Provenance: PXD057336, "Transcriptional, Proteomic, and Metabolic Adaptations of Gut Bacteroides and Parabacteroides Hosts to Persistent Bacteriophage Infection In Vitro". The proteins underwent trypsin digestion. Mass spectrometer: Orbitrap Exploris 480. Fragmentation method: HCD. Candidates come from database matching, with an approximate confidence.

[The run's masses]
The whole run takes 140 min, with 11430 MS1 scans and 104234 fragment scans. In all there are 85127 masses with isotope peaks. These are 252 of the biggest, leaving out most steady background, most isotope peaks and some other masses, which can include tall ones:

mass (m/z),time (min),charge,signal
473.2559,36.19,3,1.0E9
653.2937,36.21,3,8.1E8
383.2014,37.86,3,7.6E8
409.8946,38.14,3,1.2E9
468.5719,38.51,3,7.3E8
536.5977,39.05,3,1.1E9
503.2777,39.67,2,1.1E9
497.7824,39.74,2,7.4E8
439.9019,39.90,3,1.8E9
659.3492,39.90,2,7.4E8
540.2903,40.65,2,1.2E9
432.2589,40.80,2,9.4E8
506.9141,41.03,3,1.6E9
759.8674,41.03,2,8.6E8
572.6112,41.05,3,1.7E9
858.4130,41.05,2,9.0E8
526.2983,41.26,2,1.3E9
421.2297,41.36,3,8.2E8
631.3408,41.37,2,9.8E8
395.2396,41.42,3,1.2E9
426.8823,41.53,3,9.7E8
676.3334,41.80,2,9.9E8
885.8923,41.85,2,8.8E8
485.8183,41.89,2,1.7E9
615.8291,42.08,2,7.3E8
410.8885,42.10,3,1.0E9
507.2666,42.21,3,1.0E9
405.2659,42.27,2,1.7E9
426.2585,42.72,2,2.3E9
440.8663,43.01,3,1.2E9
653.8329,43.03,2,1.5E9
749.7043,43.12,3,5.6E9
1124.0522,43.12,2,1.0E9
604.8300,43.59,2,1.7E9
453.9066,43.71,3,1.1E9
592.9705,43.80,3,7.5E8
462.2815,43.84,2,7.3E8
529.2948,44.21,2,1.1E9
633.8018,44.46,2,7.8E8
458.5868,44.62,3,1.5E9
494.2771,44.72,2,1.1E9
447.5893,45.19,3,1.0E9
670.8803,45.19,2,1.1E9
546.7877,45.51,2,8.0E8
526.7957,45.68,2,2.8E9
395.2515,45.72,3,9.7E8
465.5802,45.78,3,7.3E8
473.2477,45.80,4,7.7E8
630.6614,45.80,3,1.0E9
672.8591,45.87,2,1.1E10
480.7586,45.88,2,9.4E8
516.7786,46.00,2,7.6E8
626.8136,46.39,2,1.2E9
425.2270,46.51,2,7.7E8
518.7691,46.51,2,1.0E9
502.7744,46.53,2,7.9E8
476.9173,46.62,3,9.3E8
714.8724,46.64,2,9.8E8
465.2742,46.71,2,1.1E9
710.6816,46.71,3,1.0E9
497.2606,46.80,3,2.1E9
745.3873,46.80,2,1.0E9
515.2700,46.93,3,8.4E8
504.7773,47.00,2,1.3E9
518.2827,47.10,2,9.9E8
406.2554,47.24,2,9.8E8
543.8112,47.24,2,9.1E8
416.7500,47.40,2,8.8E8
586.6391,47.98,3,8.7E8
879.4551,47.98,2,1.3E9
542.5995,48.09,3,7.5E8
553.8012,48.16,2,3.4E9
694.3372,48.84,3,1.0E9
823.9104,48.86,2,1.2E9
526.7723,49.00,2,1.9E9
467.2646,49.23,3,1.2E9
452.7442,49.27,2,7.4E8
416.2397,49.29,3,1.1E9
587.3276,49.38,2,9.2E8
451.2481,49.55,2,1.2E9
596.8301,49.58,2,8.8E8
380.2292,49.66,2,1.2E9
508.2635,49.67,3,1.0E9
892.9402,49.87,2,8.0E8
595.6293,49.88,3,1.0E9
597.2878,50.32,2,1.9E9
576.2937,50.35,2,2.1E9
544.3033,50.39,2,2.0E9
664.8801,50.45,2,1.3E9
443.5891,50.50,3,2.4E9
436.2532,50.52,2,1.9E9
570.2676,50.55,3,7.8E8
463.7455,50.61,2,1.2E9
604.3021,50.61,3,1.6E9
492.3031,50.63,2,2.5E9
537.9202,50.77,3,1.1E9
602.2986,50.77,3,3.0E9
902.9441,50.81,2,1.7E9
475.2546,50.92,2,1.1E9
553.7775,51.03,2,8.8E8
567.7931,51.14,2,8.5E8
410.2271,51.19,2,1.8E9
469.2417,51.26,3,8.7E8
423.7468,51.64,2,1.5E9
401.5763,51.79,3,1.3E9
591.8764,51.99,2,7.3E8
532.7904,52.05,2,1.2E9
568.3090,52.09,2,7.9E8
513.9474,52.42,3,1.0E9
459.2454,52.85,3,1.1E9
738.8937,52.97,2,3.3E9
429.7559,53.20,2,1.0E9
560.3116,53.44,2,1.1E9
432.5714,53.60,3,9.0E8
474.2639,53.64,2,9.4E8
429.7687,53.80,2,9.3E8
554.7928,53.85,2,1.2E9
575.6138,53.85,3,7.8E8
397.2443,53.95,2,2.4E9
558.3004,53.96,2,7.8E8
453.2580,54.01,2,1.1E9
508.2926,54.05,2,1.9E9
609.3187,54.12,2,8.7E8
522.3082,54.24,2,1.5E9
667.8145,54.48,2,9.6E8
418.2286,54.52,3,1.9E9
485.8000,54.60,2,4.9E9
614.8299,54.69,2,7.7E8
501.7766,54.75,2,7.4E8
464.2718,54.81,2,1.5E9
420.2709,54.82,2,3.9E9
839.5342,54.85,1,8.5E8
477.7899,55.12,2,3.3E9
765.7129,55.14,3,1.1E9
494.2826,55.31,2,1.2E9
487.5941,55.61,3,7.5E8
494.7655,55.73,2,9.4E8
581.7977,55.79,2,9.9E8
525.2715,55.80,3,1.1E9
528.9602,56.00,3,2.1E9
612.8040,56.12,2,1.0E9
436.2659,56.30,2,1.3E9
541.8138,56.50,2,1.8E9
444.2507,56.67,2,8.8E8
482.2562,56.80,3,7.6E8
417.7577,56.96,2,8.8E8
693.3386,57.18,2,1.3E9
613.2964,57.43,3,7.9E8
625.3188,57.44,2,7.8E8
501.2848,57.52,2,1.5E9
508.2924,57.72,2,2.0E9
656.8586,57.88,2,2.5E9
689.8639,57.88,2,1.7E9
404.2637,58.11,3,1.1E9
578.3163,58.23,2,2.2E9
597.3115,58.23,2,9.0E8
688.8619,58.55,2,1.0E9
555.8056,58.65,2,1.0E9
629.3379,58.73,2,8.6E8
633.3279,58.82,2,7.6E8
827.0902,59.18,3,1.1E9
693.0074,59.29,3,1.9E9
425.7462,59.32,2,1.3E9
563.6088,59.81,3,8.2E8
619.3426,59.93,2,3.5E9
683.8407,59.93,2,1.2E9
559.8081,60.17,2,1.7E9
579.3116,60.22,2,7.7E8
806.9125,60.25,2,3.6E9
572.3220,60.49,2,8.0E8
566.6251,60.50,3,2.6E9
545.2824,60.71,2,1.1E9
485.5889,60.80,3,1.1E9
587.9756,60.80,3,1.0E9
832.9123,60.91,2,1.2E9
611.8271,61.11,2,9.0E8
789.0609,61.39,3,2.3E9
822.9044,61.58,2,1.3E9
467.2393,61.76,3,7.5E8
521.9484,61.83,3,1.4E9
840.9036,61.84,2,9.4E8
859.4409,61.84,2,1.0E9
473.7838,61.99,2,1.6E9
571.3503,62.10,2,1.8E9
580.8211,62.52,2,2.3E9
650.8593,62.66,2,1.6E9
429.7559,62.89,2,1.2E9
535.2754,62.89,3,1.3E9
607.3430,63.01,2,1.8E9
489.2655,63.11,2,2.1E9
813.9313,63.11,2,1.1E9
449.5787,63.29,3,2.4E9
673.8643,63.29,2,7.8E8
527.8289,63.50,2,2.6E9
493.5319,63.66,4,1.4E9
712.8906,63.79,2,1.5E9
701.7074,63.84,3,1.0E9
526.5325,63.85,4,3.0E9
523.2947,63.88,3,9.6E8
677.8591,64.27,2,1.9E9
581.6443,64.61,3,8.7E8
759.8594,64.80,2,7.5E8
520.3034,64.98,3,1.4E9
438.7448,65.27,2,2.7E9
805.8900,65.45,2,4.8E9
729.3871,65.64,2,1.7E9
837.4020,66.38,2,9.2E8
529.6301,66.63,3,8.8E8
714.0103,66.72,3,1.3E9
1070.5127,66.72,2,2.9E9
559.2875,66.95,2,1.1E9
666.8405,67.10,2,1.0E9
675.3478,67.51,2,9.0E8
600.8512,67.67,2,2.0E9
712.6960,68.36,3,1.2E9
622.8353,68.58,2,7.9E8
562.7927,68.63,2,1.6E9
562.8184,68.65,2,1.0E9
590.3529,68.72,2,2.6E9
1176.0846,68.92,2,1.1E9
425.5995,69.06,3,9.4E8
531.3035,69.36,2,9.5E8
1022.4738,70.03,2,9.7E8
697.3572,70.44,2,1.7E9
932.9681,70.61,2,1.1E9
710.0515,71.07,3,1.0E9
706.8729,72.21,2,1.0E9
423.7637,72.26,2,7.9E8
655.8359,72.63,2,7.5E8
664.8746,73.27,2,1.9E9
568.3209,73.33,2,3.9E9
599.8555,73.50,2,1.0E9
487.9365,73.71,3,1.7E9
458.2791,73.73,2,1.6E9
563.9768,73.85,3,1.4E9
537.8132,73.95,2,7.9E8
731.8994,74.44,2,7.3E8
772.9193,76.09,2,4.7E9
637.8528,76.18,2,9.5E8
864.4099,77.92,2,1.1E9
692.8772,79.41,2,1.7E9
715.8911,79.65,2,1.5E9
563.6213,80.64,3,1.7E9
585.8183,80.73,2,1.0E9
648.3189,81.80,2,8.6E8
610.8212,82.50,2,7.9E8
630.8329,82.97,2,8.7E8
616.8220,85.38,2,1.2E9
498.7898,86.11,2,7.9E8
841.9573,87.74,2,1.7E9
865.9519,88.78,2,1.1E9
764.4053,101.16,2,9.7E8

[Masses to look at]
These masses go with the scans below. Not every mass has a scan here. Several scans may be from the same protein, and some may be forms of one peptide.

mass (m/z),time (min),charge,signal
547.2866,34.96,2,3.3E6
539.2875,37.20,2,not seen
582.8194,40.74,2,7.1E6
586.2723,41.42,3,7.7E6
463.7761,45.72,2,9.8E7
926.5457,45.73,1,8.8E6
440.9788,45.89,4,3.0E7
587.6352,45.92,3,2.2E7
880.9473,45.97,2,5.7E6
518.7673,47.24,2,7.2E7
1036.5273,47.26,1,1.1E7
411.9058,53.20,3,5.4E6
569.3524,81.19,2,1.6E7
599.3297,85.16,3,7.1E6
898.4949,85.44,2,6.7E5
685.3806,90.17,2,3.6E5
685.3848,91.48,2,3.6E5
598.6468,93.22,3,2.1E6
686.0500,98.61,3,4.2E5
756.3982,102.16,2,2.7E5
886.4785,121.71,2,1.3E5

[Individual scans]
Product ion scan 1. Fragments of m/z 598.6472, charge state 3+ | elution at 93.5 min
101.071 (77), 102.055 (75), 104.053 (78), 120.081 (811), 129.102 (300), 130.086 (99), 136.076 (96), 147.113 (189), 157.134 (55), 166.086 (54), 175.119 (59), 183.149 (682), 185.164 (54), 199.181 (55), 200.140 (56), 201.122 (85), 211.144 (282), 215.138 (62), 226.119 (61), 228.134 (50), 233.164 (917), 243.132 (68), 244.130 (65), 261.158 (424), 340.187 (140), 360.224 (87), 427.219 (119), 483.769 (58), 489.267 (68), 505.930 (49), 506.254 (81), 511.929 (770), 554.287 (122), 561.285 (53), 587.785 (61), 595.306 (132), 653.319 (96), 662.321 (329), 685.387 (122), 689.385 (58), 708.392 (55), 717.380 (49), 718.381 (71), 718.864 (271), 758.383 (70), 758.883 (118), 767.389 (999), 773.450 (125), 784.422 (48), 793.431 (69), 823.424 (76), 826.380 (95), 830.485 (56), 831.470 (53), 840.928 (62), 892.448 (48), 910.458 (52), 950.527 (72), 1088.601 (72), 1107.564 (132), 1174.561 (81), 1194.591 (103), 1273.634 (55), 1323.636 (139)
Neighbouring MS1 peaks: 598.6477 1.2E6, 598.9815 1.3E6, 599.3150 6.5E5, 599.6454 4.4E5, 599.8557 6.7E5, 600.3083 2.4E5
Assignments: y1 at 147.113; y3 at 360.224; y4 at 489.267; y6 at 689.385; y7 at 826.380; y10 at 1107.564; y10^2 at 554.287; y11 at 1194.591; y12 at 1323.636; y12^2 at 662.321; y13^2 at 718.864; y14^2 at 767.389; y14^3 at 511.929; y15^2 at 840.928; b2 at 261.158; b7 at 784.422; y1-H2O at 129.102; y1-NH3 at 130.086; y2-NH3 at 244.130; y12-H2O^2 at 653.319; y14-H2O^2 at 758.383; y14-NH3^2 at 758.883; b9-H2O at 950.527; b11-H2O at 1174.561; a2 at 233.164; internal-PI-CO at 183.149; internal-SI at 201.122; internal-PI at 211.144; internal-IE-CO at 215.138; internal-IE at 243.132; internal-PIE at 340.187; internal-PIES at 427.219; internal-PIESPA at 595.306; immonium E at 102.055; immonium F at 120.081
Peptide: IFPIESPAIDSIEVNK with a sodium ion in place of a proton (+21.982 Da) (unlocalised)
Confidence in the match: good
Protein: Large ribosomal subunit protein bL19 (rplS, Q8A4V8, Bacteroides thetaiotaomicron)

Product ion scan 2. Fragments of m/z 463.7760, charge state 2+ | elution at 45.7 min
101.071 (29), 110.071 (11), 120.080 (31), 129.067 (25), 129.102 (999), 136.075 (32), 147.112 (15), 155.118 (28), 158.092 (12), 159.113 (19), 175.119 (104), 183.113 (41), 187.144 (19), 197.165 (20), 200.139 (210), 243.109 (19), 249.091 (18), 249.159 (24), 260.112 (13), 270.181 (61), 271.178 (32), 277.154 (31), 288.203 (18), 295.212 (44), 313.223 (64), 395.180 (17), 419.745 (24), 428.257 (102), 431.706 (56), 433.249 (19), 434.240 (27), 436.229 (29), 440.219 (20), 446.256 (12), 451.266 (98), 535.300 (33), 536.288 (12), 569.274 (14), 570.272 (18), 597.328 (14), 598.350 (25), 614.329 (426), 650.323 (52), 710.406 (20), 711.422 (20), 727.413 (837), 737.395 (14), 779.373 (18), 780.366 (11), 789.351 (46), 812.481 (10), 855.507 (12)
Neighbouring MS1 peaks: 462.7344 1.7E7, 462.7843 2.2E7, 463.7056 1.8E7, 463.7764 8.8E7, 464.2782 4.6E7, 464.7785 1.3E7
Assignments: y1 at 175.119; y2 at 288.203; y3 at 451.266; y4 at 614.329; y5 at 727.413; y6 at 855.507; y6^2 at 428.257; b2 at 200.139; b3 at 313.223; y1-NH3 at 158.092; y2-NH3 at 271.178; y3-NH3 at 434.240; y6-NH3^2 at 419.745; b2-NH3 at 183.113; b3-H2O at 295.212; internal-LY-CO at 249.159; internal-LY at 277.154; internal-LYY at 440.219; immonium Y at 136.075
Peptide: AKLYYLR
Confidence in the match: firm
Protein: Large ribosomal subunit protein bL19 (rplS, Q8A4V8, Bacteroides thetaiotaomicron)
Probable co-eluting peptide: M(ox)EDVNFR (2+, m/z 463.71): y3 at 436.229; y4 at 535.300; y5 at 650.323; y6 at 779.373

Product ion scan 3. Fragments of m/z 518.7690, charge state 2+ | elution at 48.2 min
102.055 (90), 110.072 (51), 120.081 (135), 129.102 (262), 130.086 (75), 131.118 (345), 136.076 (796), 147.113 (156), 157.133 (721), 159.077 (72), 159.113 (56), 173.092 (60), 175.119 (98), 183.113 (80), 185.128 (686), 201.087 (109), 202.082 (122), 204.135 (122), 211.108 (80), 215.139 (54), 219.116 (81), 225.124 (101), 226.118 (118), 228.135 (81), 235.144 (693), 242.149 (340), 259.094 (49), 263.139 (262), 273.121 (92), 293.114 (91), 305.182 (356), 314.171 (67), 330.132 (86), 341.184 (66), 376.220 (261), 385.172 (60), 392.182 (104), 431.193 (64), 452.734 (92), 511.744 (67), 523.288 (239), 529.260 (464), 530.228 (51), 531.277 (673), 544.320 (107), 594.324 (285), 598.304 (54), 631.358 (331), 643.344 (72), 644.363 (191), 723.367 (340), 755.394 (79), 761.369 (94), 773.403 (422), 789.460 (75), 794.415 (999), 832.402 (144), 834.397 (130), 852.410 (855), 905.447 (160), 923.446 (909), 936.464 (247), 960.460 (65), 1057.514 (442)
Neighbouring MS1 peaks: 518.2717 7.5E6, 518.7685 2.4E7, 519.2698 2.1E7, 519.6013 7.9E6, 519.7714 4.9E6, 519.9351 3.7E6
Assignments: y1 at 147.113; y2 at 204.135; y3 at 305.182; y4 at 376.220; y5 at 523.288; y6 at 594.324; y7 at 723.367; y8 at 852.410; y9 at 923.446; b2 at 185.128; b3 at 314.171; y1-H2O at 129.102; y1-NH3 at 130.086; y8-H2O at 834.397; a2 at 157.133; internal-AEE at 330.132; immonium E at 102.055; immonium F at 120.081
Peptide: IAEEAFATGK
Confidence in the match: firm
Protein: Large ribosomal subunit protein bL19 (rplS, Q8A4V8, Bacteroides thetaiotaomicron)
Probable co-eluting peptide: LNSAIPQAYYC(cam)KK (3+, m/z 519.27): b2 at 228.135; y4 at 598.304; y5 at 761.369; y6 at 832.402; y7 at 960.460; y8 at 1057.514

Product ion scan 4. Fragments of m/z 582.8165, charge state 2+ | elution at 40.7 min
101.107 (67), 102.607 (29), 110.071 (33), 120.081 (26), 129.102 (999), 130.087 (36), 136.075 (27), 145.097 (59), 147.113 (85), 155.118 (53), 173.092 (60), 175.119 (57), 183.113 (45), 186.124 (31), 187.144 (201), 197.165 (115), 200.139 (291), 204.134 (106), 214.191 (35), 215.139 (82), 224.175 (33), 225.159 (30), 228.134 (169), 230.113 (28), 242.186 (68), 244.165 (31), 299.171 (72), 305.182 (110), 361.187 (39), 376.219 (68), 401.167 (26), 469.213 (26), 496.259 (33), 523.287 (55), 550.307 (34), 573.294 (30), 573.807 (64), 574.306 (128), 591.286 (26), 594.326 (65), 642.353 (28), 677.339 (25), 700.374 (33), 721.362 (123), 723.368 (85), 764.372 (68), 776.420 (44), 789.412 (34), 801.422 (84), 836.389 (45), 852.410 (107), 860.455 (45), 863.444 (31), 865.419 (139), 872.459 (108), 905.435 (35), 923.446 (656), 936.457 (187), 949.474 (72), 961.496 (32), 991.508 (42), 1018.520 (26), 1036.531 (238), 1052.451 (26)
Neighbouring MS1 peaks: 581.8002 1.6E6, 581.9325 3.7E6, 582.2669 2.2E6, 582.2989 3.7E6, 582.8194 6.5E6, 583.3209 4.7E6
Compared with scan 3, this peptide measures about 128.10 Da heavier. The peaks in common include scan 3's y2, y3, y4, y5, y6, y7, y8 and y9.
Assignments: y1 at 147.113; y2 at 204.134; y3 at 305.182; y4 at 376.219; y5 at 523.287; y6 at 594.326; y7 at 723.368; y8 at 852.410; y9 at 923.446; y10 at 1036.531; b2 at 242.186; b7 at 789.412; b8 at 860.455; b9 at 961.496; b10 at 1018.520; y1-H2O at 129.102; y1-NH3 at 130.087; y2-H2O at 186.124; y9-H2O at 905.435; b2-H2O at 224.175; b2-NH3 at 225.159; a1 at 101.107; a2 at 214.191; parent-H2O^2 at 573.807; parent-NH3^2 at 574.306; internal-ATG at 230.113; internal-AEEA at 401.167; immonium F at 120.081
Peptide: KIAEEAFATGK
Confidence in the match: firm
Protein: Large ribosomal subunit protein bL19 (rplS, Q8A4V8, Bacteroides thetaiotaomicron)

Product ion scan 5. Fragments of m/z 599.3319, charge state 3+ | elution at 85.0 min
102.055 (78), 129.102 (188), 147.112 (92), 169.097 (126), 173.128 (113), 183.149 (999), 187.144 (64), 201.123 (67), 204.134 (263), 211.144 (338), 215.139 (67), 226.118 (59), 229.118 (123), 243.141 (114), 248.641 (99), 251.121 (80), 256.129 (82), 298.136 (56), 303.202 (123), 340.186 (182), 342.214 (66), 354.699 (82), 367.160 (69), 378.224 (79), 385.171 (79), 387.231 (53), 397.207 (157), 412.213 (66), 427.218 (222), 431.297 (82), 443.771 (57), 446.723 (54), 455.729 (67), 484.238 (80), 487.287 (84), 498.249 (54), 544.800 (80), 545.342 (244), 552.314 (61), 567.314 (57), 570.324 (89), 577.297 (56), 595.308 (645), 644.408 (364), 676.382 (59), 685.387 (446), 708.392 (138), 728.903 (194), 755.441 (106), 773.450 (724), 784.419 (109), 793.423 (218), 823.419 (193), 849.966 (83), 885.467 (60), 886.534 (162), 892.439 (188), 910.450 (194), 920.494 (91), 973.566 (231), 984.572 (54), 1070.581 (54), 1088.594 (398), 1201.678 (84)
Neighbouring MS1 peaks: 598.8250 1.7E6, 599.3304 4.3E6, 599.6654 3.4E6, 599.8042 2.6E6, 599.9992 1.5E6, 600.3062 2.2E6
Assignments: y1 at 147.112; y2 at 204.134; y3 at 303.202; y4 at 431.297; y5 at 545.342; y6 at 644.408; y7 at 773.450; y7^2 at 387.231; y8 at 886.534; y8^2 at 443.771; y9 at 973.566; y9^2 at 487.287; y10 at 1088.594; y10^2 at 544.800; y11 at 1201.678; y13^2 at 685.387; y14^2 at 728.903; y15^2 at 793.423; y16^2 at 849.966; b2 at 211.144; b3 at 340.186; b4 at 427.218; b6 at 595.308; b7 at 708.392; b8 at 823.419; b9 at 910.450; y1-H2O at 129.102; y7-H2O at 755.441; y7-H2O^2 at 378.224; y10-H2O at 1070.581; y13-H2O^2 at 676.382; y15-H2O^2 at 784.419; b6-H2O at 577.297; b9-H2O at 892.439; a2 at 183.149; a6 at 567.314; internal-PA at 169.097; internal-SI-CO at 173.128; internal-SI at 201.123; internal-ID at 229.118; internal-SPA at 256.129; internal-VNK at 342.214; internal-ESPA at 385.171; internal-PAID at 397.207; internal-PAIDS at 484.238; immonium E at 102.055
Peptide: PIESPAIDSIEVNKVGK
Confidence in the match: firm
Protein: Large ribosomal subunit protein bL19 (rplS, Q8A4V8, Bacteroides thetaiotaomicron)

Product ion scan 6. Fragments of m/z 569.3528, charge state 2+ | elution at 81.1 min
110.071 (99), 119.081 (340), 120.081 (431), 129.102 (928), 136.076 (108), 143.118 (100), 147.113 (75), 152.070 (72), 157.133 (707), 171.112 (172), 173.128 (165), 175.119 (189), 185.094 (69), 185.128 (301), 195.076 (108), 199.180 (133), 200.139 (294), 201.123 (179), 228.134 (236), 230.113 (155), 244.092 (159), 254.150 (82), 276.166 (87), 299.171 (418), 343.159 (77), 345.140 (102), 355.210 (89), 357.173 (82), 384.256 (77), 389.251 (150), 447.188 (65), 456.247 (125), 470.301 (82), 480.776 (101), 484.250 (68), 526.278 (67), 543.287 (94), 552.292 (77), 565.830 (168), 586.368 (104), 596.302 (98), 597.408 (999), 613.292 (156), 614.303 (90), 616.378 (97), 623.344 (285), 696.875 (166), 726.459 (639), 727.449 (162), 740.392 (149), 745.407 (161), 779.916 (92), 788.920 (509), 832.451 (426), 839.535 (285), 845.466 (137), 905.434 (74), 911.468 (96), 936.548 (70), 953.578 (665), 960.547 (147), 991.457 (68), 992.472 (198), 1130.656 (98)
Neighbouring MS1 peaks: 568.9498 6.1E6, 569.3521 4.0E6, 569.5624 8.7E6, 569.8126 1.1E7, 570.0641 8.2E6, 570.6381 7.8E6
Assignments: y1 at 175.119; y5 at 597.408; y7 at 839.535; y8 at 953.578; b2 at 185.128; b3 at 299.171; y8-NH3 at 936.548; a2 at 157.133
Peptide: AINIEPILVR
Confidence in the match: firm
Protein: Transglutaminase-like domain-containing protein (DWZ32_04505, A0AB37MC55, Bacteroides intestinalis)
Probable co-eluting peptide: TQDIKLPSFDGLKSENIITR (4+, m/z 569.56): b2 at 230.113; y2 at 276.166; b3 at 345.140; y3 at 389.251; y5 at 616.378; y7 at 832.451; y8 at 960.547; y10 at 1130.656

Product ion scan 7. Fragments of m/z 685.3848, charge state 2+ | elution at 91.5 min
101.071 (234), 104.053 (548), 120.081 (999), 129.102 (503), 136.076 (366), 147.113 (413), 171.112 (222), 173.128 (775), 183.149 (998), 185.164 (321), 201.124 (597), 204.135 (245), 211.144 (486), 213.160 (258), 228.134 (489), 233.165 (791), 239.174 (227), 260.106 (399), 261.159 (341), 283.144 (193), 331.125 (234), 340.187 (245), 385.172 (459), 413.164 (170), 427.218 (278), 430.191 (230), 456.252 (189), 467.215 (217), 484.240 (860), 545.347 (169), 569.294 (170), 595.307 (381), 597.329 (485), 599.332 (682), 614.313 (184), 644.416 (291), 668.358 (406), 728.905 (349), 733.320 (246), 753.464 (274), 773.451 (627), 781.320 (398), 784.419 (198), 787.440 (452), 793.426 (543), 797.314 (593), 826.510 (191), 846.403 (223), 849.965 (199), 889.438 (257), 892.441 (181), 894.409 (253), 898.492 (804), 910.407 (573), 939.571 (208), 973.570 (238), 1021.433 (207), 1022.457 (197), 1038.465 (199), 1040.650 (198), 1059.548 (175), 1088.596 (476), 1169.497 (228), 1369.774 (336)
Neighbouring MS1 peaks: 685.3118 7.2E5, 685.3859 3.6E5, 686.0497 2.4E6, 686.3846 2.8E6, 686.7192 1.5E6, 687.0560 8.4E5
Compared with scan 5, the neutral mass is about 426.22 Da lighter. The peaks in common include scan 5's y1, y2, y5, y6, y7, y9 and y10. Shifted by that mass: scan 5's b9 to 484.240 (b5 here).
Assignments: y1 at 147.113; y2 at 204.135; y5 at 545.347; y6 at 644.416; y7 at 773.451; y9 at 973.570; y10 at 1088.596; b5 at 484.240; b6 at 597.329; y1-H2O at 129.102; parent at 1369.774
Peptide: PAIDSIEVNKVGK
Confidence in the match: firm
Protein: Large ribosomal subunit protein bL19 (rplS, Q8A4V8, Bacteroides thetaiotaomicron)

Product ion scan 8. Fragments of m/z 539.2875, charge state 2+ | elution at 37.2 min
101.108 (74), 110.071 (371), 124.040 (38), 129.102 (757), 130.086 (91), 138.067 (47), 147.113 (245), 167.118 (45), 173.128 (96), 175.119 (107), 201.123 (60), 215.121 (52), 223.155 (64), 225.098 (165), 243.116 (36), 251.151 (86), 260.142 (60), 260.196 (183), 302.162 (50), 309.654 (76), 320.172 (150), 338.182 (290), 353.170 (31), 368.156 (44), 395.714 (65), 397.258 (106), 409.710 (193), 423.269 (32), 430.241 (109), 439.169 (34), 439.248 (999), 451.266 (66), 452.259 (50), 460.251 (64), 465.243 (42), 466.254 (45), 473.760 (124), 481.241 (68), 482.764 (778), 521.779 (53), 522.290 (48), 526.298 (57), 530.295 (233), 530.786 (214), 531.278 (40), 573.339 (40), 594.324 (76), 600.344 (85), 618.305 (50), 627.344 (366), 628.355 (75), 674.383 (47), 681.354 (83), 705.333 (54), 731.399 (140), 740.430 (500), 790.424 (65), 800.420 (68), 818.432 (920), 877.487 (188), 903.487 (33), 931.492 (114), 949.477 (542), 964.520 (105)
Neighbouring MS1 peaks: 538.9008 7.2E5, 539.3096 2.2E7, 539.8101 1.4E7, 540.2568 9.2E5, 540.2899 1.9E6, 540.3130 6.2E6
Assignments: y1 at 175.119; y4 at 460.251; y5 at 573.339; y6 at 674.383; y7 at 731.399; y8 at 818.432; y9 at 949.477; b2 at 260.142; b7^2 at 338.182; y8-H2O at 800.420; b2-NH3 at 243.116; a1 at 101.108
Peptide: KMSGTIGVER
Confidence in the match: firm
Protein: a variant or close relative of Large ribosomal subunit protein bL19 (rplS, Q8A4V8, Bacteroides thetaiotaomicron)
Probable co-eluting peptide: ISHLTEHLK (2+, m/z 539.31): y1 at 147.113; b2 at 201.123; y2 at 260.196; y3 at 397.258; b4 at 451.266; y4 at 526.298; y5 at 627.344; b6 at 681.354; y6 at 740.430; y7 at 877.487; y8 at 964.520

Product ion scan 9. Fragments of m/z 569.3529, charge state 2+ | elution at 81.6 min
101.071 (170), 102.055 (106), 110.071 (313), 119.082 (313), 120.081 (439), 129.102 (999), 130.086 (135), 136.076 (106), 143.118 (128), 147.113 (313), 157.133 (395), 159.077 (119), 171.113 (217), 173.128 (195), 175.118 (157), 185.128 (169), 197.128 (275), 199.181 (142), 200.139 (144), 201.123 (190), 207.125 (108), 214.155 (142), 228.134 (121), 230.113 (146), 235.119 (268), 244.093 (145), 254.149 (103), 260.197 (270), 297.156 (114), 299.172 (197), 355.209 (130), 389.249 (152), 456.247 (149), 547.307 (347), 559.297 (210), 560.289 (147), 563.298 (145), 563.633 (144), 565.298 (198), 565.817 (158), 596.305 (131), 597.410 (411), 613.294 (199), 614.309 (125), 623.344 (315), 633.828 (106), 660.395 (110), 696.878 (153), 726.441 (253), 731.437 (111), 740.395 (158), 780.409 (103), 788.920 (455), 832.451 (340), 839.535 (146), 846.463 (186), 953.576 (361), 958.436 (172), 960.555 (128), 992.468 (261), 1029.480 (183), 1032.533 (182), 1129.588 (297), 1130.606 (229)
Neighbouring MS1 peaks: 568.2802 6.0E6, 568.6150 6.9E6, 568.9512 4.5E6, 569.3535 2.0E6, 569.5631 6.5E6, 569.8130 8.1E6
Same precursor as scan 6 and at about the same time. The peaks in common include scan 6's b2, b3, y1, y5, y7 and y8.
Assignments: y1 at 175.118; y5 at 597.410; y6 at 726.441; y7 at 839.535; y8 at 953.576; b2 at 185.128; b3 at 299.172; a2 at 157.133; immonium E at 102.055
Peptide: AINIEPILVR
Confidence in the match: firm
Protein: Transglutaminase-like domain-containing protein (DWZ32_04505, A0AB37MC55, Bacteroides intestinalis)
Probable co-eluting peptide: QLTPHPWDALSAELK (3+, m/z 569.30): y1 at 147.113; y2 at 260.197; y5 at 547.307; y6 at 660.395; y9 at 1032.533; y10 at 1129.588

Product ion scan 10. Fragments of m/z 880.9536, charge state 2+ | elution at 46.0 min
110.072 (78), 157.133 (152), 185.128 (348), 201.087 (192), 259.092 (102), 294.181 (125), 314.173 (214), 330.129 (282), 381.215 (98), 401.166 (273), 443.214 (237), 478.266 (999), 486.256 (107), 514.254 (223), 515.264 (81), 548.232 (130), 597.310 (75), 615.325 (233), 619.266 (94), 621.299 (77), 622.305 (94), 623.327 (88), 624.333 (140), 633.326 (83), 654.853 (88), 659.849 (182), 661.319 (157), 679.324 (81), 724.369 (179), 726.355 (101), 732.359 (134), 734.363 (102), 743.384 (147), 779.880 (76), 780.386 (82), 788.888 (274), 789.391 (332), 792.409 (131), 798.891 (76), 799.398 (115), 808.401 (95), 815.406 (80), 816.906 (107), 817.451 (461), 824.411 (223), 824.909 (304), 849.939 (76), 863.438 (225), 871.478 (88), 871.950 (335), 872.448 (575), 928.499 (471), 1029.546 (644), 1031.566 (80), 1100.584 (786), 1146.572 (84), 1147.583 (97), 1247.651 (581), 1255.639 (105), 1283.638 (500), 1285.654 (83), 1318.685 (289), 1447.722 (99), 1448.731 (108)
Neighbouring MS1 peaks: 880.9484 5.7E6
Against scan 3, the neutral mass is about 724.37 Da heavier. Recurring here: scan 3's b2 and b3. Shifted by that mass: scan 3's y1 to 871.478 (y7 here), y2 to 928.499 (y8 here), y3 to 1029.546 (y9 here), y4 to 1100.584 (y10 here), y5 to 1247.651 (y11 here).
Assignments: y2 at 294.181; y3 at 381.215; y4 at 478.266; y5 at 615.325; y6 at 743.384; y7 at 871.478; y8 at 928.499; y9 at 1029.546; y10 at 1100.584; y11 at 1247.651; y11^2 at 624.333; y12 at 1318.685; y12^2 at 659.849; y13 at 1447.722; y13^2 at 724.369; y14^2 at 788.888; y15^2 at 824.411; b2 at 185.128; b3 at 314.173; b4 at 443.214; b5 at 514.254; b6 at 661.319; b7 at 732.359; b11 at 1146.572; b12 at 1283.638; b14^2 at 734.363; y5-H2O at 597.310; y6-NH3 at 726.355; y14-H2O^2 at 779.880; y14-NH3^2 at 780.386; b15-H2O^2 at 798.891; a2 at 157.133; a5 at 486.256; a6 at 633.326; a12 at 1255.639; parent-H2O^2 at 871.950; internal-AE at 201.087; internal-EE at 259.092; internal-AEE at 330.129; internal-AEEA at 401.166; immonium H at 110.072; y14^2 isotope at 789.391; b15-H2O^2 isotope at 799.398; y15^2 isotope at 824.909; parent-H2O^2 isotope at 872.448; b11 isotope at 1147.583; y13 isotope at 1448.731
Peptide: IAEEAFATGKQHPSFK
Confidence in the match: firm
Protein: Large ribosomal subunit protein bL19 (rplS, Q8A4V8, Bacteroides thetaiotaomicron)

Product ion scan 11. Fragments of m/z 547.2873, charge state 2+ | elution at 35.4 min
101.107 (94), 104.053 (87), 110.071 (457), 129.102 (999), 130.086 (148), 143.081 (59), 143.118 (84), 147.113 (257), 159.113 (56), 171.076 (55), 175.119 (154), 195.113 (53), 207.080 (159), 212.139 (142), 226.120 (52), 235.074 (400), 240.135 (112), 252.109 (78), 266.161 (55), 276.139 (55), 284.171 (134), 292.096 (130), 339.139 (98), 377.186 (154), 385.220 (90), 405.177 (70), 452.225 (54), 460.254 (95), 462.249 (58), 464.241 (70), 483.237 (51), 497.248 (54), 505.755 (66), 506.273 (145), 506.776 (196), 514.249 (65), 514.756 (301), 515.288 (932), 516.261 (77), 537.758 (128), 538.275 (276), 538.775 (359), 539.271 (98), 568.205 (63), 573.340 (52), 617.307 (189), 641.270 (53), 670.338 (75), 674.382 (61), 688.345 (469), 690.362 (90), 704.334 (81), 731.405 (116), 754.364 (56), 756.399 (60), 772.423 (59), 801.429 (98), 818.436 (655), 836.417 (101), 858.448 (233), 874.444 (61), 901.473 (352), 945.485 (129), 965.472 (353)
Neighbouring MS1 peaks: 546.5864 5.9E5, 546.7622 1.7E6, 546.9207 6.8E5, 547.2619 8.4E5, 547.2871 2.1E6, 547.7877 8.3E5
Compared with scan 8, the neutral mass is about 16.00 Da heavier. Recurring here: that scan's y1, y4, y5, y6, y7 and y8. Moved by the same mass: that scan's b2 to 276.139, y9 to 965.472.
Assignments: y1 at 175.119; y4 at 460.254; y5 at 573.340; y6 at 674.382; y7 at 731.405; y8 at 818.436; y9 at 965.472; y9^2 at 483.237; b2 at 276.139; y3-H2O at 385.220; y9-CH4SO at 901.473; b2-CH4SO at 212.139; a1 at 101.107; parent-CH4SO^2 at 515.288; parent-H2O^2 at 538.275; parent-NH3^2 at 538.775; immonium M at 104.053
Peptide: KM(ox)SGTIGVER
Confidence in the match: firm
Protein: a variant or close relative of Large ribosomal subunit protein bL19 (rplS, Q8A4V8, Bacteroides thetaiotaomicron)
Probable co-eluting peptide: M(ox)SGIATMTHK (2+, m/z 546.76): y1 at 147.113; b2 at 235.074; y2 at 284.171; b3 at 292.096; b4 at 405.177; y4 at 516.261; y5 at 617.307; y6 at 688.345; y7 at 801.429; y8 at 858.448; y9 at 945.485

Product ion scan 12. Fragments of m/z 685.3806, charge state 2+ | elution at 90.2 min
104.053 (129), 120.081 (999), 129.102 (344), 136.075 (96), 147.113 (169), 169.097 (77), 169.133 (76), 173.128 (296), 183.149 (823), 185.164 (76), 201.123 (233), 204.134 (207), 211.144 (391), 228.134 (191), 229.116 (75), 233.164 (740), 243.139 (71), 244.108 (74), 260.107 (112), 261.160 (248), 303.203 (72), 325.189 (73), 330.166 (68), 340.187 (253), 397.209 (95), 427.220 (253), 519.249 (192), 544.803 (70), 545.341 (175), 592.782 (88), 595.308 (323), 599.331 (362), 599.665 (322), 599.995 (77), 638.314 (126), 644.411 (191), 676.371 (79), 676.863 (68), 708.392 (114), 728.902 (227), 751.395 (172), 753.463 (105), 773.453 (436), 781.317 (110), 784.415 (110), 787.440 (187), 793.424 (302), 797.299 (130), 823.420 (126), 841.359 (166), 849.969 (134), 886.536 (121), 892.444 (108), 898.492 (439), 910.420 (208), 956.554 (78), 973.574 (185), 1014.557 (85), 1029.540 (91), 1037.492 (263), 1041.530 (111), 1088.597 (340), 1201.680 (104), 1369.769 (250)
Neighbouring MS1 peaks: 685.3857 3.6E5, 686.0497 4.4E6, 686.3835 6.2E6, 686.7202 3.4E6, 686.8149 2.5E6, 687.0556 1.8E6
Same precursor as scan 7. Recurring here: scan 7's y1, y2, y5, y6, y7, y9 and y10.
Assignments: y1 at 147.113; y2 at 204.134; y3 at 303.203; y5 at 545.341; y6 at 644.411; y7 at 773.453; y8 at 886.536; y9 at 973.574; y10 at 1088.597; y10^2 at 544.803; y11 at 1201.680; b2 at 169.097; b4 at 397.209; y1-H2O at 129.102; parent at 1369.769
Peptide: PAIDSIEVNKVGK
Confidence in the match: good
Protein: Large ribosomal subunit protein bL19 (rplS, Q8A4V8, Bacteroides thetaiotaomicron)

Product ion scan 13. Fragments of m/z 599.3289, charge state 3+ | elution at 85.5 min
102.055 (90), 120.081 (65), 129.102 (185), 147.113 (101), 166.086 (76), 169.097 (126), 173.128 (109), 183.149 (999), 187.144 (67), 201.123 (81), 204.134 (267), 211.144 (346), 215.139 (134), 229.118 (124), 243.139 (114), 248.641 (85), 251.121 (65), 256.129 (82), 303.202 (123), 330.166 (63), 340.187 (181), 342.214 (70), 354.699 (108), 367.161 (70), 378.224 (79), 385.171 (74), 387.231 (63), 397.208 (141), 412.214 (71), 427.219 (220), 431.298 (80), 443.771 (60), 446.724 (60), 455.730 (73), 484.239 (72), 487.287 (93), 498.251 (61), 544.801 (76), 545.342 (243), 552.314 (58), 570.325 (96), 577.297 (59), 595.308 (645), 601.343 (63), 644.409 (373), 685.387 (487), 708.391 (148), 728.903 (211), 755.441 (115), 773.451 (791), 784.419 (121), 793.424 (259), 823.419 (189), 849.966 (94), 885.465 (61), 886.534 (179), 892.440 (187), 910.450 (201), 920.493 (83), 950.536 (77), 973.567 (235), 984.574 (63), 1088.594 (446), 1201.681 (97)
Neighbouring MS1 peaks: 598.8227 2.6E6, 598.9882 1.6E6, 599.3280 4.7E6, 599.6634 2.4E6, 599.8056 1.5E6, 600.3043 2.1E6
Same precursor as scan 5 and at about the same time. Recurring here: that scan's y9^2, y10, y10^2, y11, y13^2, y14^2, y15^2 and y16^2.
Assignments: y1 at 147.113; y2 at 204.134; y3 at 303.202; y4 at 431.298; y5 at 545.342; y6 at 644.409; y7 at 773.451; y7^2 at 387.231; y8 at 886.534; y8^2 at 443.771; y9 at 973.567; y9^2 at 487.287; y10 at 1088.594; y10^2 at 544.801; y11 at 1201.681; y11^2 at 601.343; y13^2 at 685.387; y14^2 at 728.903; y15^2 at 793.424; y16^2 at 849.966; b2 at 211.144; b3 at 340.187; b4 at 427.219; b6 at 595.308; b7 at 708.391; b8 at 823.419; b9 at 910.450; y1-H2O at 129.102; y7-H2O at 755.441; y7-H2O^2 at 378.224; y15-H2O^2 at 784.419; b6-H2O at 577.297; b9-H2O at 892.440; a2 at 183.149; internal-PA at 169.097; internal-SI-CO at 173.128; internal-SI at 201.123; internal-ID at 229.118; internal-SPA at 256.129; internal-IES at 330.166; internal-VNK at 342.214; internal-ESPA at 385.171; internal-PAID at 397.208; internal-PAIDS at 484.239; immonium E at 102.055
Peptide: PIESPAIDSIEVNKVGK
Confidence in the match: firm
Protein: Large ribosomal subunit protein bL19 (rplS, Q8A4V8, Bacteroides thetaiotaomicron)

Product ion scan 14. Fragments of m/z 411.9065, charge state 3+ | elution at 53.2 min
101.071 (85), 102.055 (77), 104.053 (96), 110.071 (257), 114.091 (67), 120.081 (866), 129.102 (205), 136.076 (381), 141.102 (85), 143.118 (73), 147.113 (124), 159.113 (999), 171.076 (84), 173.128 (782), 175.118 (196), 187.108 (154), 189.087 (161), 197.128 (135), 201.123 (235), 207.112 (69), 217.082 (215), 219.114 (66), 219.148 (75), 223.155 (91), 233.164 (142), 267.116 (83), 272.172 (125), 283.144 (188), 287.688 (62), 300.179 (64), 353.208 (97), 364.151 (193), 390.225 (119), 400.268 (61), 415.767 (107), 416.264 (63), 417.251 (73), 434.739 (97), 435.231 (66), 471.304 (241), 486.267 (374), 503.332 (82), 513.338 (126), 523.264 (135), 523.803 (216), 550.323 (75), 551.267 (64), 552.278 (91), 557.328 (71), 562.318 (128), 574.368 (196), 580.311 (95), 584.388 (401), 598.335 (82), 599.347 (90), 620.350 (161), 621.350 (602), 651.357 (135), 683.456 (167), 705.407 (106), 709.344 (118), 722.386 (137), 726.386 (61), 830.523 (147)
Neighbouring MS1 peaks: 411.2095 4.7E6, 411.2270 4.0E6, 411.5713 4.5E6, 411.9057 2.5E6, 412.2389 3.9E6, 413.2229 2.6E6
Assignments: y1 at 175.118; y2 at 272.172; y3 at 400.268; y4 at 471.304; y5 at 584.388; y6 at 683.456; y7 at 830.523; y7^2 at 415.767; y9^2 at 523.803; b2 at 187.108; a2 at 159.113; internal-SEF at 364.151; immonium E at 102.055; immonium F at 120.081
Peptide: SVSEFVLAKPR isolated at M+1
Confidence in the match: firm
Protein: Transglutaminase-like domain-containing protein (DWZ32_04505, A0AB37MC55, Bacteroides intestinalis)

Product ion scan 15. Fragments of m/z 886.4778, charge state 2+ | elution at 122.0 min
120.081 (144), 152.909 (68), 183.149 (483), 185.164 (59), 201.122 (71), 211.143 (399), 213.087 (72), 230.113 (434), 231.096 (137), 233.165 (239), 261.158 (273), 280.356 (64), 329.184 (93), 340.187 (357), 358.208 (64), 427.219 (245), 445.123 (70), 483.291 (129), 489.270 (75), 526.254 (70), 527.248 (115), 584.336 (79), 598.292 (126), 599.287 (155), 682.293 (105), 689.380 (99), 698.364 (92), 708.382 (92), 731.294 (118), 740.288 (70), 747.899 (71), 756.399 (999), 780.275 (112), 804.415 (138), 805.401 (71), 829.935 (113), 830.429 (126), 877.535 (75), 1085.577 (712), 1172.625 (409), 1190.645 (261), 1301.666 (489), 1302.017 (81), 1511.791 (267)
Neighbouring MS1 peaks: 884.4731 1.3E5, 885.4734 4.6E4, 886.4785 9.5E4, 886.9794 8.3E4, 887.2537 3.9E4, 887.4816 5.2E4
Against scan 1, the neutral mass is about 21.98 Da lighter. Recurring here: that scan's b2, y4 and y6. Moved by the same mass, divided by the ion's charge: that scan's y7 to 804.415, y10 to 1085.577, y11 to 1172.625, y12 to 1301.666, y14^2 to 756.399.
Assignments: y4 at 489.270; y6 at 689.380; y7 at 804.415; y10 at 1085.577; y11 at 1172.625; y12 at 1301.666; y14^2 at 756.399; y15^2 at 829.935; b2 at 261.158; b3 at 358.208; b14 at 1511.791; y5-H2O at 584.336; y14-NH3^2 at 747.899; a2 at 233.165; internal-PI-CO at 183.149; internal-SI at 201.122; internal-PI at 211.143; internal-PIE at 340.187; internal-PIES at 427.219; immonium F at 120.081
Peptide: IFPIESPAIDSIEVNK
Confidence in the match: firm
Protein: Large ribosomal subunit protein bL19 (rplS, Q8A4V8, Bacteroides thetaiotaomicron)

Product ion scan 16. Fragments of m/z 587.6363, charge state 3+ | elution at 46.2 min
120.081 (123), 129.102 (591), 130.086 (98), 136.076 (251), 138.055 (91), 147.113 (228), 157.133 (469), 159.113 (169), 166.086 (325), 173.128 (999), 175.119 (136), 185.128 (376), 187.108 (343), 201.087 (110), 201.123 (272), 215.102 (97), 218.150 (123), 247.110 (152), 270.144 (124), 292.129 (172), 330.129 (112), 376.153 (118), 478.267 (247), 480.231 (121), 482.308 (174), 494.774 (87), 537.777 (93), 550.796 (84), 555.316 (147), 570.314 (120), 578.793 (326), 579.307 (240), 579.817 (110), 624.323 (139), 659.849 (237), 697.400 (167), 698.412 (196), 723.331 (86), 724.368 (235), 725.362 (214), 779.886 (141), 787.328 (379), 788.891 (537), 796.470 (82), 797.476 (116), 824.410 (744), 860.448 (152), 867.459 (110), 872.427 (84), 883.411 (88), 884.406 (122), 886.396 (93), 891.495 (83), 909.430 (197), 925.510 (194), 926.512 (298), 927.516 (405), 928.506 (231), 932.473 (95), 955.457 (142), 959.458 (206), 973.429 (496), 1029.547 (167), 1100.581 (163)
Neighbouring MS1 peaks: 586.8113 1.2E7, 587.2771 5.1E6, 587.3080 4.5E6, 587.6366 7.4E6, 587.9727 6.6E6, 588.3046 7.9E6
Same neutral mass as scan 10, in a different charge state and at about the same time. Recurring here: scan 10's y4, y8, y9, y10, y12^2, y13^2, y14^2 and y15^2.
Assignments: y1 at 147.113; y4 at 478.267; y8 at 928.506; y9 at 1029.547; y10 at 1100.581; y10^2 at 550.796; y12^2 at 659.849; y13^2 at 724.368; y14^2 at 788.891; y15^2 at 824.410; b2 at 185.128; y1-H2O at 129.102; y1-NH3 at 130.086; y14-H2O^2 at 779.886; a2 at 157.133; internal-AEE at 330.129; immonium F at 120.081
Peptide: IAEEAFATGKQHPSFK
Confidence in the match: firm
Protein: Large ribosomal subunit protein bL19 (rplS, Q8A4V8, Bacteroides thetaiotaomicron)
Probable co-eluting peptide: VM(ox)EVSQPPIR (2+, m/z 586.31): y1 at 175.119; b2 at 247.110; b3 at 376.153; y4 at 482.308; y6 at 697.400; y7 at 796.470; y8 at 925.510

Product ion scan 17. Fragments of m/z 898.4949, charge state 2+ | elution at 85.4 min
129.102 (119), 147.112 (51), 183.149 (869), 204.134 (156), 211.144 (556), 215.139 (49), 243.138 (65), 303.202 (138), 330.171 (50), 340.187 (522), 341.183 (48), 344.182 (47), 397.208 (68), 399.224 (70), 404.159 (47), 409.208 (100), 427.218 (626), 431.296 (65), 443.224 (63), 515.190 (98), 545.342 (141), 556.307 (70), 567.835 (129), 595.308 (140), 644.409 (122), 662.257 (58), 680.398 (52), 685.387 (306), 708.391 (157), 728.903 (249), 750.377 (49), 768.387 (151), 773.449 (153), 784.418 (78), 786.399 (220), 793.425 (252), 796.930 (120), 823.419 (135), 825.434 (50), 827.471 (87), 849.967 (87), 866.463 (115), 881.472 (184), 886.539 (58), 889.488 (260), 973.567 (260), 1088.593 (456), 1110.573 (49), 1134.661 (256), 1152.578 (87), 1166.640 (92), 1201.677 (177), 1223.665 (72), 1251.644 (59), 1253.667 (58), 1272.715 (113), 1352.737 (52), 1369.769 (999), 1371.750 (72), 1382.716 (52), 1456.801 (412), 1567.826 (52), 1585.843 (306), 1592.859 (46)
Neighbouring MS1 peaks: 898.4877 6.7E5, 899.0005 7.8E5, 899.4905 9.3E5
Same neutral mass as scan 5, at another charge and at about the same time. The peaks in common include that scan's y8, y9, y10, y11, y13^2, y14^2, y15^2 and y16^2.
Assignments: y1 at 147.112; y2 at 204.134; y3 at 303.202; y4 at 431.296; y5 at 545.342; y6 at 644.409; y7 at 773.449; y8 at 886.539; y9 at 973.567; y10 at 1088.593; y11 at 1201.677; y12 at 1272.715; y13 at 1369.769; y13^2 at 685.387; y14 at 1456.801; y14^2 at 728.903; y15 at 1585.843; y15^2 at 793.425; y16^2 at 849.967; b2 at 211.144; b3 at 340.187; b4 at 427.218; b6 at 595.308; b7 at 708.391; b8 at 823.419; b11 at 1152.578; b12 at 1251.644; b15 at 1592.859; b15^2 at 796.930; b16^2 at 825.434; y1-H2O at 129.102; y13-NH3 at 1352.737; y15-H2O at 1567.826; y15-H2O^2 at 784.418; b4-H2O at 409.208; a2 at 183.149; a4 at 399.224; a7 at 680.398; parent-H2O^2 at 889.488; internal-PAID at 397.208
Peptide: PIESPAIDSIEVNKVGK
Confidence in the match: firm
Protein: Large ribosomal subunit protein bL19 (rplS, Q8A4V8, Bacteroides thetaiotaomicron)

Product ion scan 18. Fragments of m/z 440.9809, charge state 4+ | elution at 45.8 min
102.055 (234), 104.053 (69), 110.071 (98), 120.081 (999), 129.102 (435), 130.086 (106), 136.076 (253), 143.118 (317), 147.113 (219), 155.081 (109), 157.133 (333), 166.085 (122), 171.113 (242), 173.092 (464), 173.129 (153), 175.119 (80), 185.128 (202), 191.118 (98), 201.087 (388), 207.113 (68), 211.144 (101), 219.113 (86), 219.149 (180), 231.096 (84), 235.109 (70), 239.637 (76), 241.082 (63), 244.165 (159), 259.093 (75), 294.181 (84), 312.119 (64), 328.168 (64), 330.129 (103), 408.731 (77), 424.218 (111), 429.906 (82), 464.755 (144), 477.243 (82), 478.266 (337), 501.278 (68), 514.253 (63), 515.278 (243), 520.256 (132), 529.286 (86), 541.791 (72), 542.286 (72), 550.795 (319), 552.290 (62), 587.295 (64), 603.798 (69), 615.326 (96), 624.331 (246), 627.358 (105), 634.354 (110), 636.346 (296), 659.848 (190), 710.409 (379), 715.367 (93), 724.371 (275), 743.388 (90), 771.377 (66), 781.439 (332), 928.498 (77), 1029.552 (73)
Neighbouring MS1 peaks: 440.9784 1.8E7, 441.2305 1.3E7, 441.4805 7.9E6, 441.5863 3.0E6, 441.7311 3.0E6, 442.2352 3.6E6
The same neutral mass as scan 10, at another charge and at about the same time. Recurring here: that scan's y4, y5, y6, y8, y9, y11^2, y12^2 and y13^2.
Assignments: y1 at 147.113; y2 at 294.181; y4 at 478.266; y4^2 at 239.637; y5 at 615.326; y6 at 743.388; y8 at 928.498; y8^2 at 464.755; y9 at 1029.552; y9^2 at 515.278; y10^2 at 550.795; y11^2 at 624.331; y12^2 at 659.848; y13^2 at 724.371; b2 at 185.128; b5 at 514.253; y1-H2O at 129.102; y1-NH3 at 130.086; y10-H2O^2 at 541.791; y10-NH3^2 at 542.286; y13-H2O^2 at 715.367; a2 at 157.133; internal-AT-H2O at 155.081; internal-AT at 173.092; internal-AF-CO at 191.118; internal-AE at 201.087; internal-SF-CO at 207.113; internal-AF at 219.113; internal-EE-CO at 231.096; internal-SF at 235.109; internal-EE-H2O at 241.082; internal-EE at 259.093; internal-AEE-H2O at 312.119; internal-AEE at 330.129; immonium E at 102.055; immonium H at 110.071; immonium F at 120.081
Peptide: IAEEAFATGKQHPSFK
Confidence in the match: firm
Protein: Large ribosomal subunit protein bL19 (rplS, Q8A4V8, Bacteroides thetaiotaomicron)

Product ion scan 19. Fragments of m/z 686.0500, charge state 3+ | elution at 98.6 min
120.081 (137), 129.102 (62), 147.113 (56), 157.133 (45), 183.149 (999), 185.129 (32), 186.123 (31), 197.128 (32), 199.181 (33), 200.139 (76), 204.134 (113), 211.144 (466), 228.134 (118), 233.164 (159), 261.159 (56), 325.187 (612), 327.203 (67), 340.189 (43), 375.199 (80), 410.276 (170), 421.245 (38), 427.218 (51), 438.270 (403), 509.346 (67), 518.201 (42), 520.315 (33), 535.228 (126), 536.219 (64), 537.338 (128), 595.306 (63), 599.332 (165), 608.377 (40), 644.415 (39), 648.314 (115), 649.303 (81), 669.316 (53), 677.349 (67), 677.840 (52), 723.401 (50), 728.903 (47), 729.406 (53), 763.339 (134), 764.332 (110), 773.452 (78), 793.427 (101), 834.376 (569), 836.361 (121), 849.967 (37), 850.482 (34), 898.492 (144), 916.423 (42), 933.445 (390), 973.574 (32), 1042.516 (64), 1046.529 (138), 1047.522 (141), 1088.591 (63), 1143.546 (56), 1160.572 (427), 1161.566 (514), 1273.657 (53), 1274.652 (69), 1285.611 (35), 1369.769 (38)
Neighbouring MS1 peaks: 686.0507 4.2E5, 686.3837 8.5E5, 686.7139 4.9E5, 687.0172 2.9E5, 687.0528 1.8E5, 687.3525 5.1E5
Compared with scan 17, this peptide measures about 260.15 Da heavier. Recurring here: that scan's y6, y7, y9, y10, y13, y14^2, y15^2 and y16^2.
Assignments: y1 at 147.113; y2 at 204.134; y6 at 644.415; y7 at 773.452; y9 at 973.574; y10 at 1088.591; y13 at 1369.769; y14^2 at 728.903; y15^2 at 793.427; y16^2 at 849.967; y17^2 at 898.492; y17^3 at 599.332; b2 at 261.159; y1-H2O at 129.102; y2-H2O at 186.123; a2 at 233.164; immonium F at 120.081; y14^2 isotope at 729.406
Peptide: IFPIESPAIDSIEVNKVGK
Confidence in the match: good
Protein: Large ribosomal subunit protein bL19 (rplS, Q8A4V8, Bacteroides thetaiotaomicron)

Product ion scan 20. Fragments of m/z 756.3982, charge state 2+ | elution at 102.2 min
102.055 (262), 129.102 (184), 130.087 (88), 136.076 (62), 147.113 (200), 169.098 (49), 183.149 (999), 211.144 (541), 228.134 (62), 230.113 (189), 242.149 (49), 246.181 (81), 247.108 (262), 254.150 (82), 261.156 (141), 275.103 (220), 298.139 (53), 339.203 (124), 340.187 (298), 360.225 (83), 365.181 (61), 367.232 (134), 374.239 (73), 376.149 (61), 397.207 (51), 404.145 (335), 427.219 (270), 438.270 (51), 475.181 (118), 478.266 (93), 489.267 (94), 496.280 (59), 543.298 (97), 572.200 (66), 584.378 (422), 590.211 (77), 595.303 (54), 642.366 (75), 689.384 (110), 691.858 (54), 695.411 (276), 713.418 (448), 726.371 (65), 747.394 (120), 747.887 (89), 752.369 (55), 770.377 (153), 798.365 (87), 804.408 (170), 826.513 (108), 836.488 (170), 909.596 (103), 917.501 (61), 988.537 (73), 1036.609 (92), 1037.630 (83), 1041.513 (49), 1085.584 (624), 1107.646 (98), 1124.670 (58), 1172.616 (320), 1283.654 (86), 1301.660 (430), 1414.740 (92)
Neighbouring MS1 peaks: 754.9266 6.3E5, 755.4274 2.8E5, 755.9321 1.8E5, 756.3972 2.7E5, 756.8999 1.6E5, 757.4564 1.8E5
Compared with scan 15, this peptide measures about 260.16 Da lighter. Recurring here: that scan's y4, y6, y7, y10, y11 and y12.
Assignments: y1 at 147.113; y2 at 261.156; y3 at 360.225; y4 at 489.267; y6 at 689.384; y7 at 804.408; y8 at 917.501; y9 at 988.537; y10 at 1085.584; y10^2 at 543.298; y11 at 1172.616; y12 at 1301.660; y13 at 1414.740; b2 at 211.144; b3 at 340.187; b4 at 427.219; b6 at 595.303; y1-H2O at 129.102; y1-NH3 at 130.087; y12-H2O at 1283.654; a2 at 183.149; parent-H2O^2 at 747.394; parent-NH3^2 at 747.887; internal-PA at 169.098; internal-PAID at 397.207; immonium E at 102.055
Peptide: PIESPAIDSIEVNK
Confidence in the match: firm
Protein: Large ribosomal subunit protein bL19 (rplS, Q8A4V8, Bacteroides thetaiotaomicron)

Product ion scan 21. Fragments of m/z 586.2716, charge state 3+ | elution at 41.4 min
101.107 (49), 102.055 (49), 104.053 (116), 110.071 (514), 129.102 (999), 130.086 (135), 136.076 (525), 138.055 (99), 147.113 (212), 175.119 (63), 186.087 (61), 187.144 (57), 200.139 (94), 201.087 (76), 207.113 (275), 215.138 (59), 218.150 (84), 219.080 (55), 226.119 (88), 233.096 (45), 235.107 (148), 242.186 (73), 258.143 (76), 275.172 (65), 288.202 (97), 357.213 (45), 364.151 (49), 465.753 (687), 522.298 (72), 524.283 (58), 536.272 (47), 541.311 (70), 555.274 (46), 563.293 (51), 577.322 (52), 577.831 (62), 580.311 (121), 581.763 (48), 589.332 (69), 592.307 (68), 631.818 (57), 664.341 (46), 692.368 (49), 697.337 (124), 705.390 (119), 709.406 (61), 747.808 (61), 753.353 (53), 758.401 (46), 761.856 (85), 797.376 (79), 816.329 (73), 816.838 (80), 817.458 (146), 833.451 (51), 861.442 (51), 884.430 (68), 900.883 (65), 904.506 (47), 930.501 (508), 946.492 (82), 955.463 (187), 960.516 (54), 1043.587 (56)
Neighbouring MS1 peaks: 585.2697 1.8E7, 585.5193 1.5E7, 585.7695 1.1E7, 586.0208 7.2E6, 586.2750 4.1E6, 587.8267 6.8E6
Assignments: y1 at 147.113; y2 at 275.172; y5 at 589.332; y8 at 904.506; y11^2 at 631.818; y12^2 at 697.337; y13^2 at 761.856; y14^2 at 797.376; b2 at 235.107; b3 at 364.151; y1-H2O at 129.102; y1-NH3 at 130.086; y2-NH3 at 258.143; y13-NH3^2 at 753.353; a2 at 207.113; immonium K at 101.107; immonium E at 102.055; immonium M at 104.053; immonium Y at 136.076
Peptide: YAEMENDTTLAKDQK
Confidence in the match: firm
Protein: MotA/TolQ/ExbB proton channel family protein (DWW10_04940, A0A412YEV9, Bacteroides intestinalis)
Probable co-eluting peptide: KLPQLTQSTR (2+, m/z 586.34): y1 at 175.119; b2 at 242.186; y5 at 592.307; y6 at 705.390; y7 at 833.451; y8 at 930.501; y9 at 1043.587

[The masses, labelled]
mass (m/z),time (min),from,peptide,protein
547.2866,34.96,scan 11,KM(ox)SGTIGVER,a variant or close relative of rplS
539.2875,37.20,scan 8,KMSGTIGVER,a variant or close relative of rplS
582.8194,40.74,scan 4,KIAEEAFATGK,rplS
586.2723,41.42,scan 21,YAEMENDTTLAKDQK,MotA/TolQ/ExbB proton channel family protein (A0A412YEV9)
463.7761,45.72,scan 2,AKLYYLR,rplS
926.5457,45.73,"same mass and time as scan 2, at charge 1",AKLYYLR,rplS
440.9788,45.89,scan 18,IAEEAFATGKQHPSFK,rplS
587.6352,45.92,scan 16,IAEEAFATGKQHPSFK,rplS
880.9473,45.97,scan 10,IAEEAFATGKQHPSFK,rplS
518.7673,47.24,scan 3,IAEEAFATGK,rplS
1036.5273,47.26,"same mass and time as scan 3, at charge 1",IAEEAFATGK,rplS
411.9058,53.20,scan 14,SVSEFVLAKPR isolated at M+1,Transglutaminase-like domain-containing protein (A0AB37MC55)
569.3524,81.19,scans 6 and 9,AINIEPILVR,Transglutaminase-like domain-containing protein (A0AB37MC55)
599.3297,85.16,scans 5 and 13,PIESPAIDSIEVNKVGK,rplS
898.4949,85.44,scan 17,PIESPAIDSIEVNKVGK,rplS
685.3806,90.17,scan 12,PAIDSIEVNKVGK,rplS
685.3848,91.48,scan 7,PAIDSIEVNKVGK,rplS
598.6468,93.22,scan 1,IFPIESPAIDSIEVNK with a sodium ion in place of a proton (+21.982 Da); the site is not settled,rplS
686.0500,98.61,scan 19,IFPIESPAIDSIEVNKVGK,rplS
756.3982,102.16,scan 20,PIESPAIDSIEVNK,rplS
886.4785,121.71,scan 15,IFPIESPAIDSIEVNK,rplS

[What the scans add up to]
- Scans 1, 2, 3, 4, 5, 7, 8, 10, 11, 12, 13, 15, 16, 17, 18, 19 and 20: 10 peptides of Large ribosomal subunit protein bL19 (rplS, Q8A4V8, Bacteroides thetaiotaomicron) or of its close relatives.
- Scans 6, 9 and 14: 2 peptides of Transglutaminase-like domain-containing protein (DWZ32_04505, A0AB37MC55, Bacteroides intestinalis). These scans cover residues 109-119 and 291-300 of its 400 residues.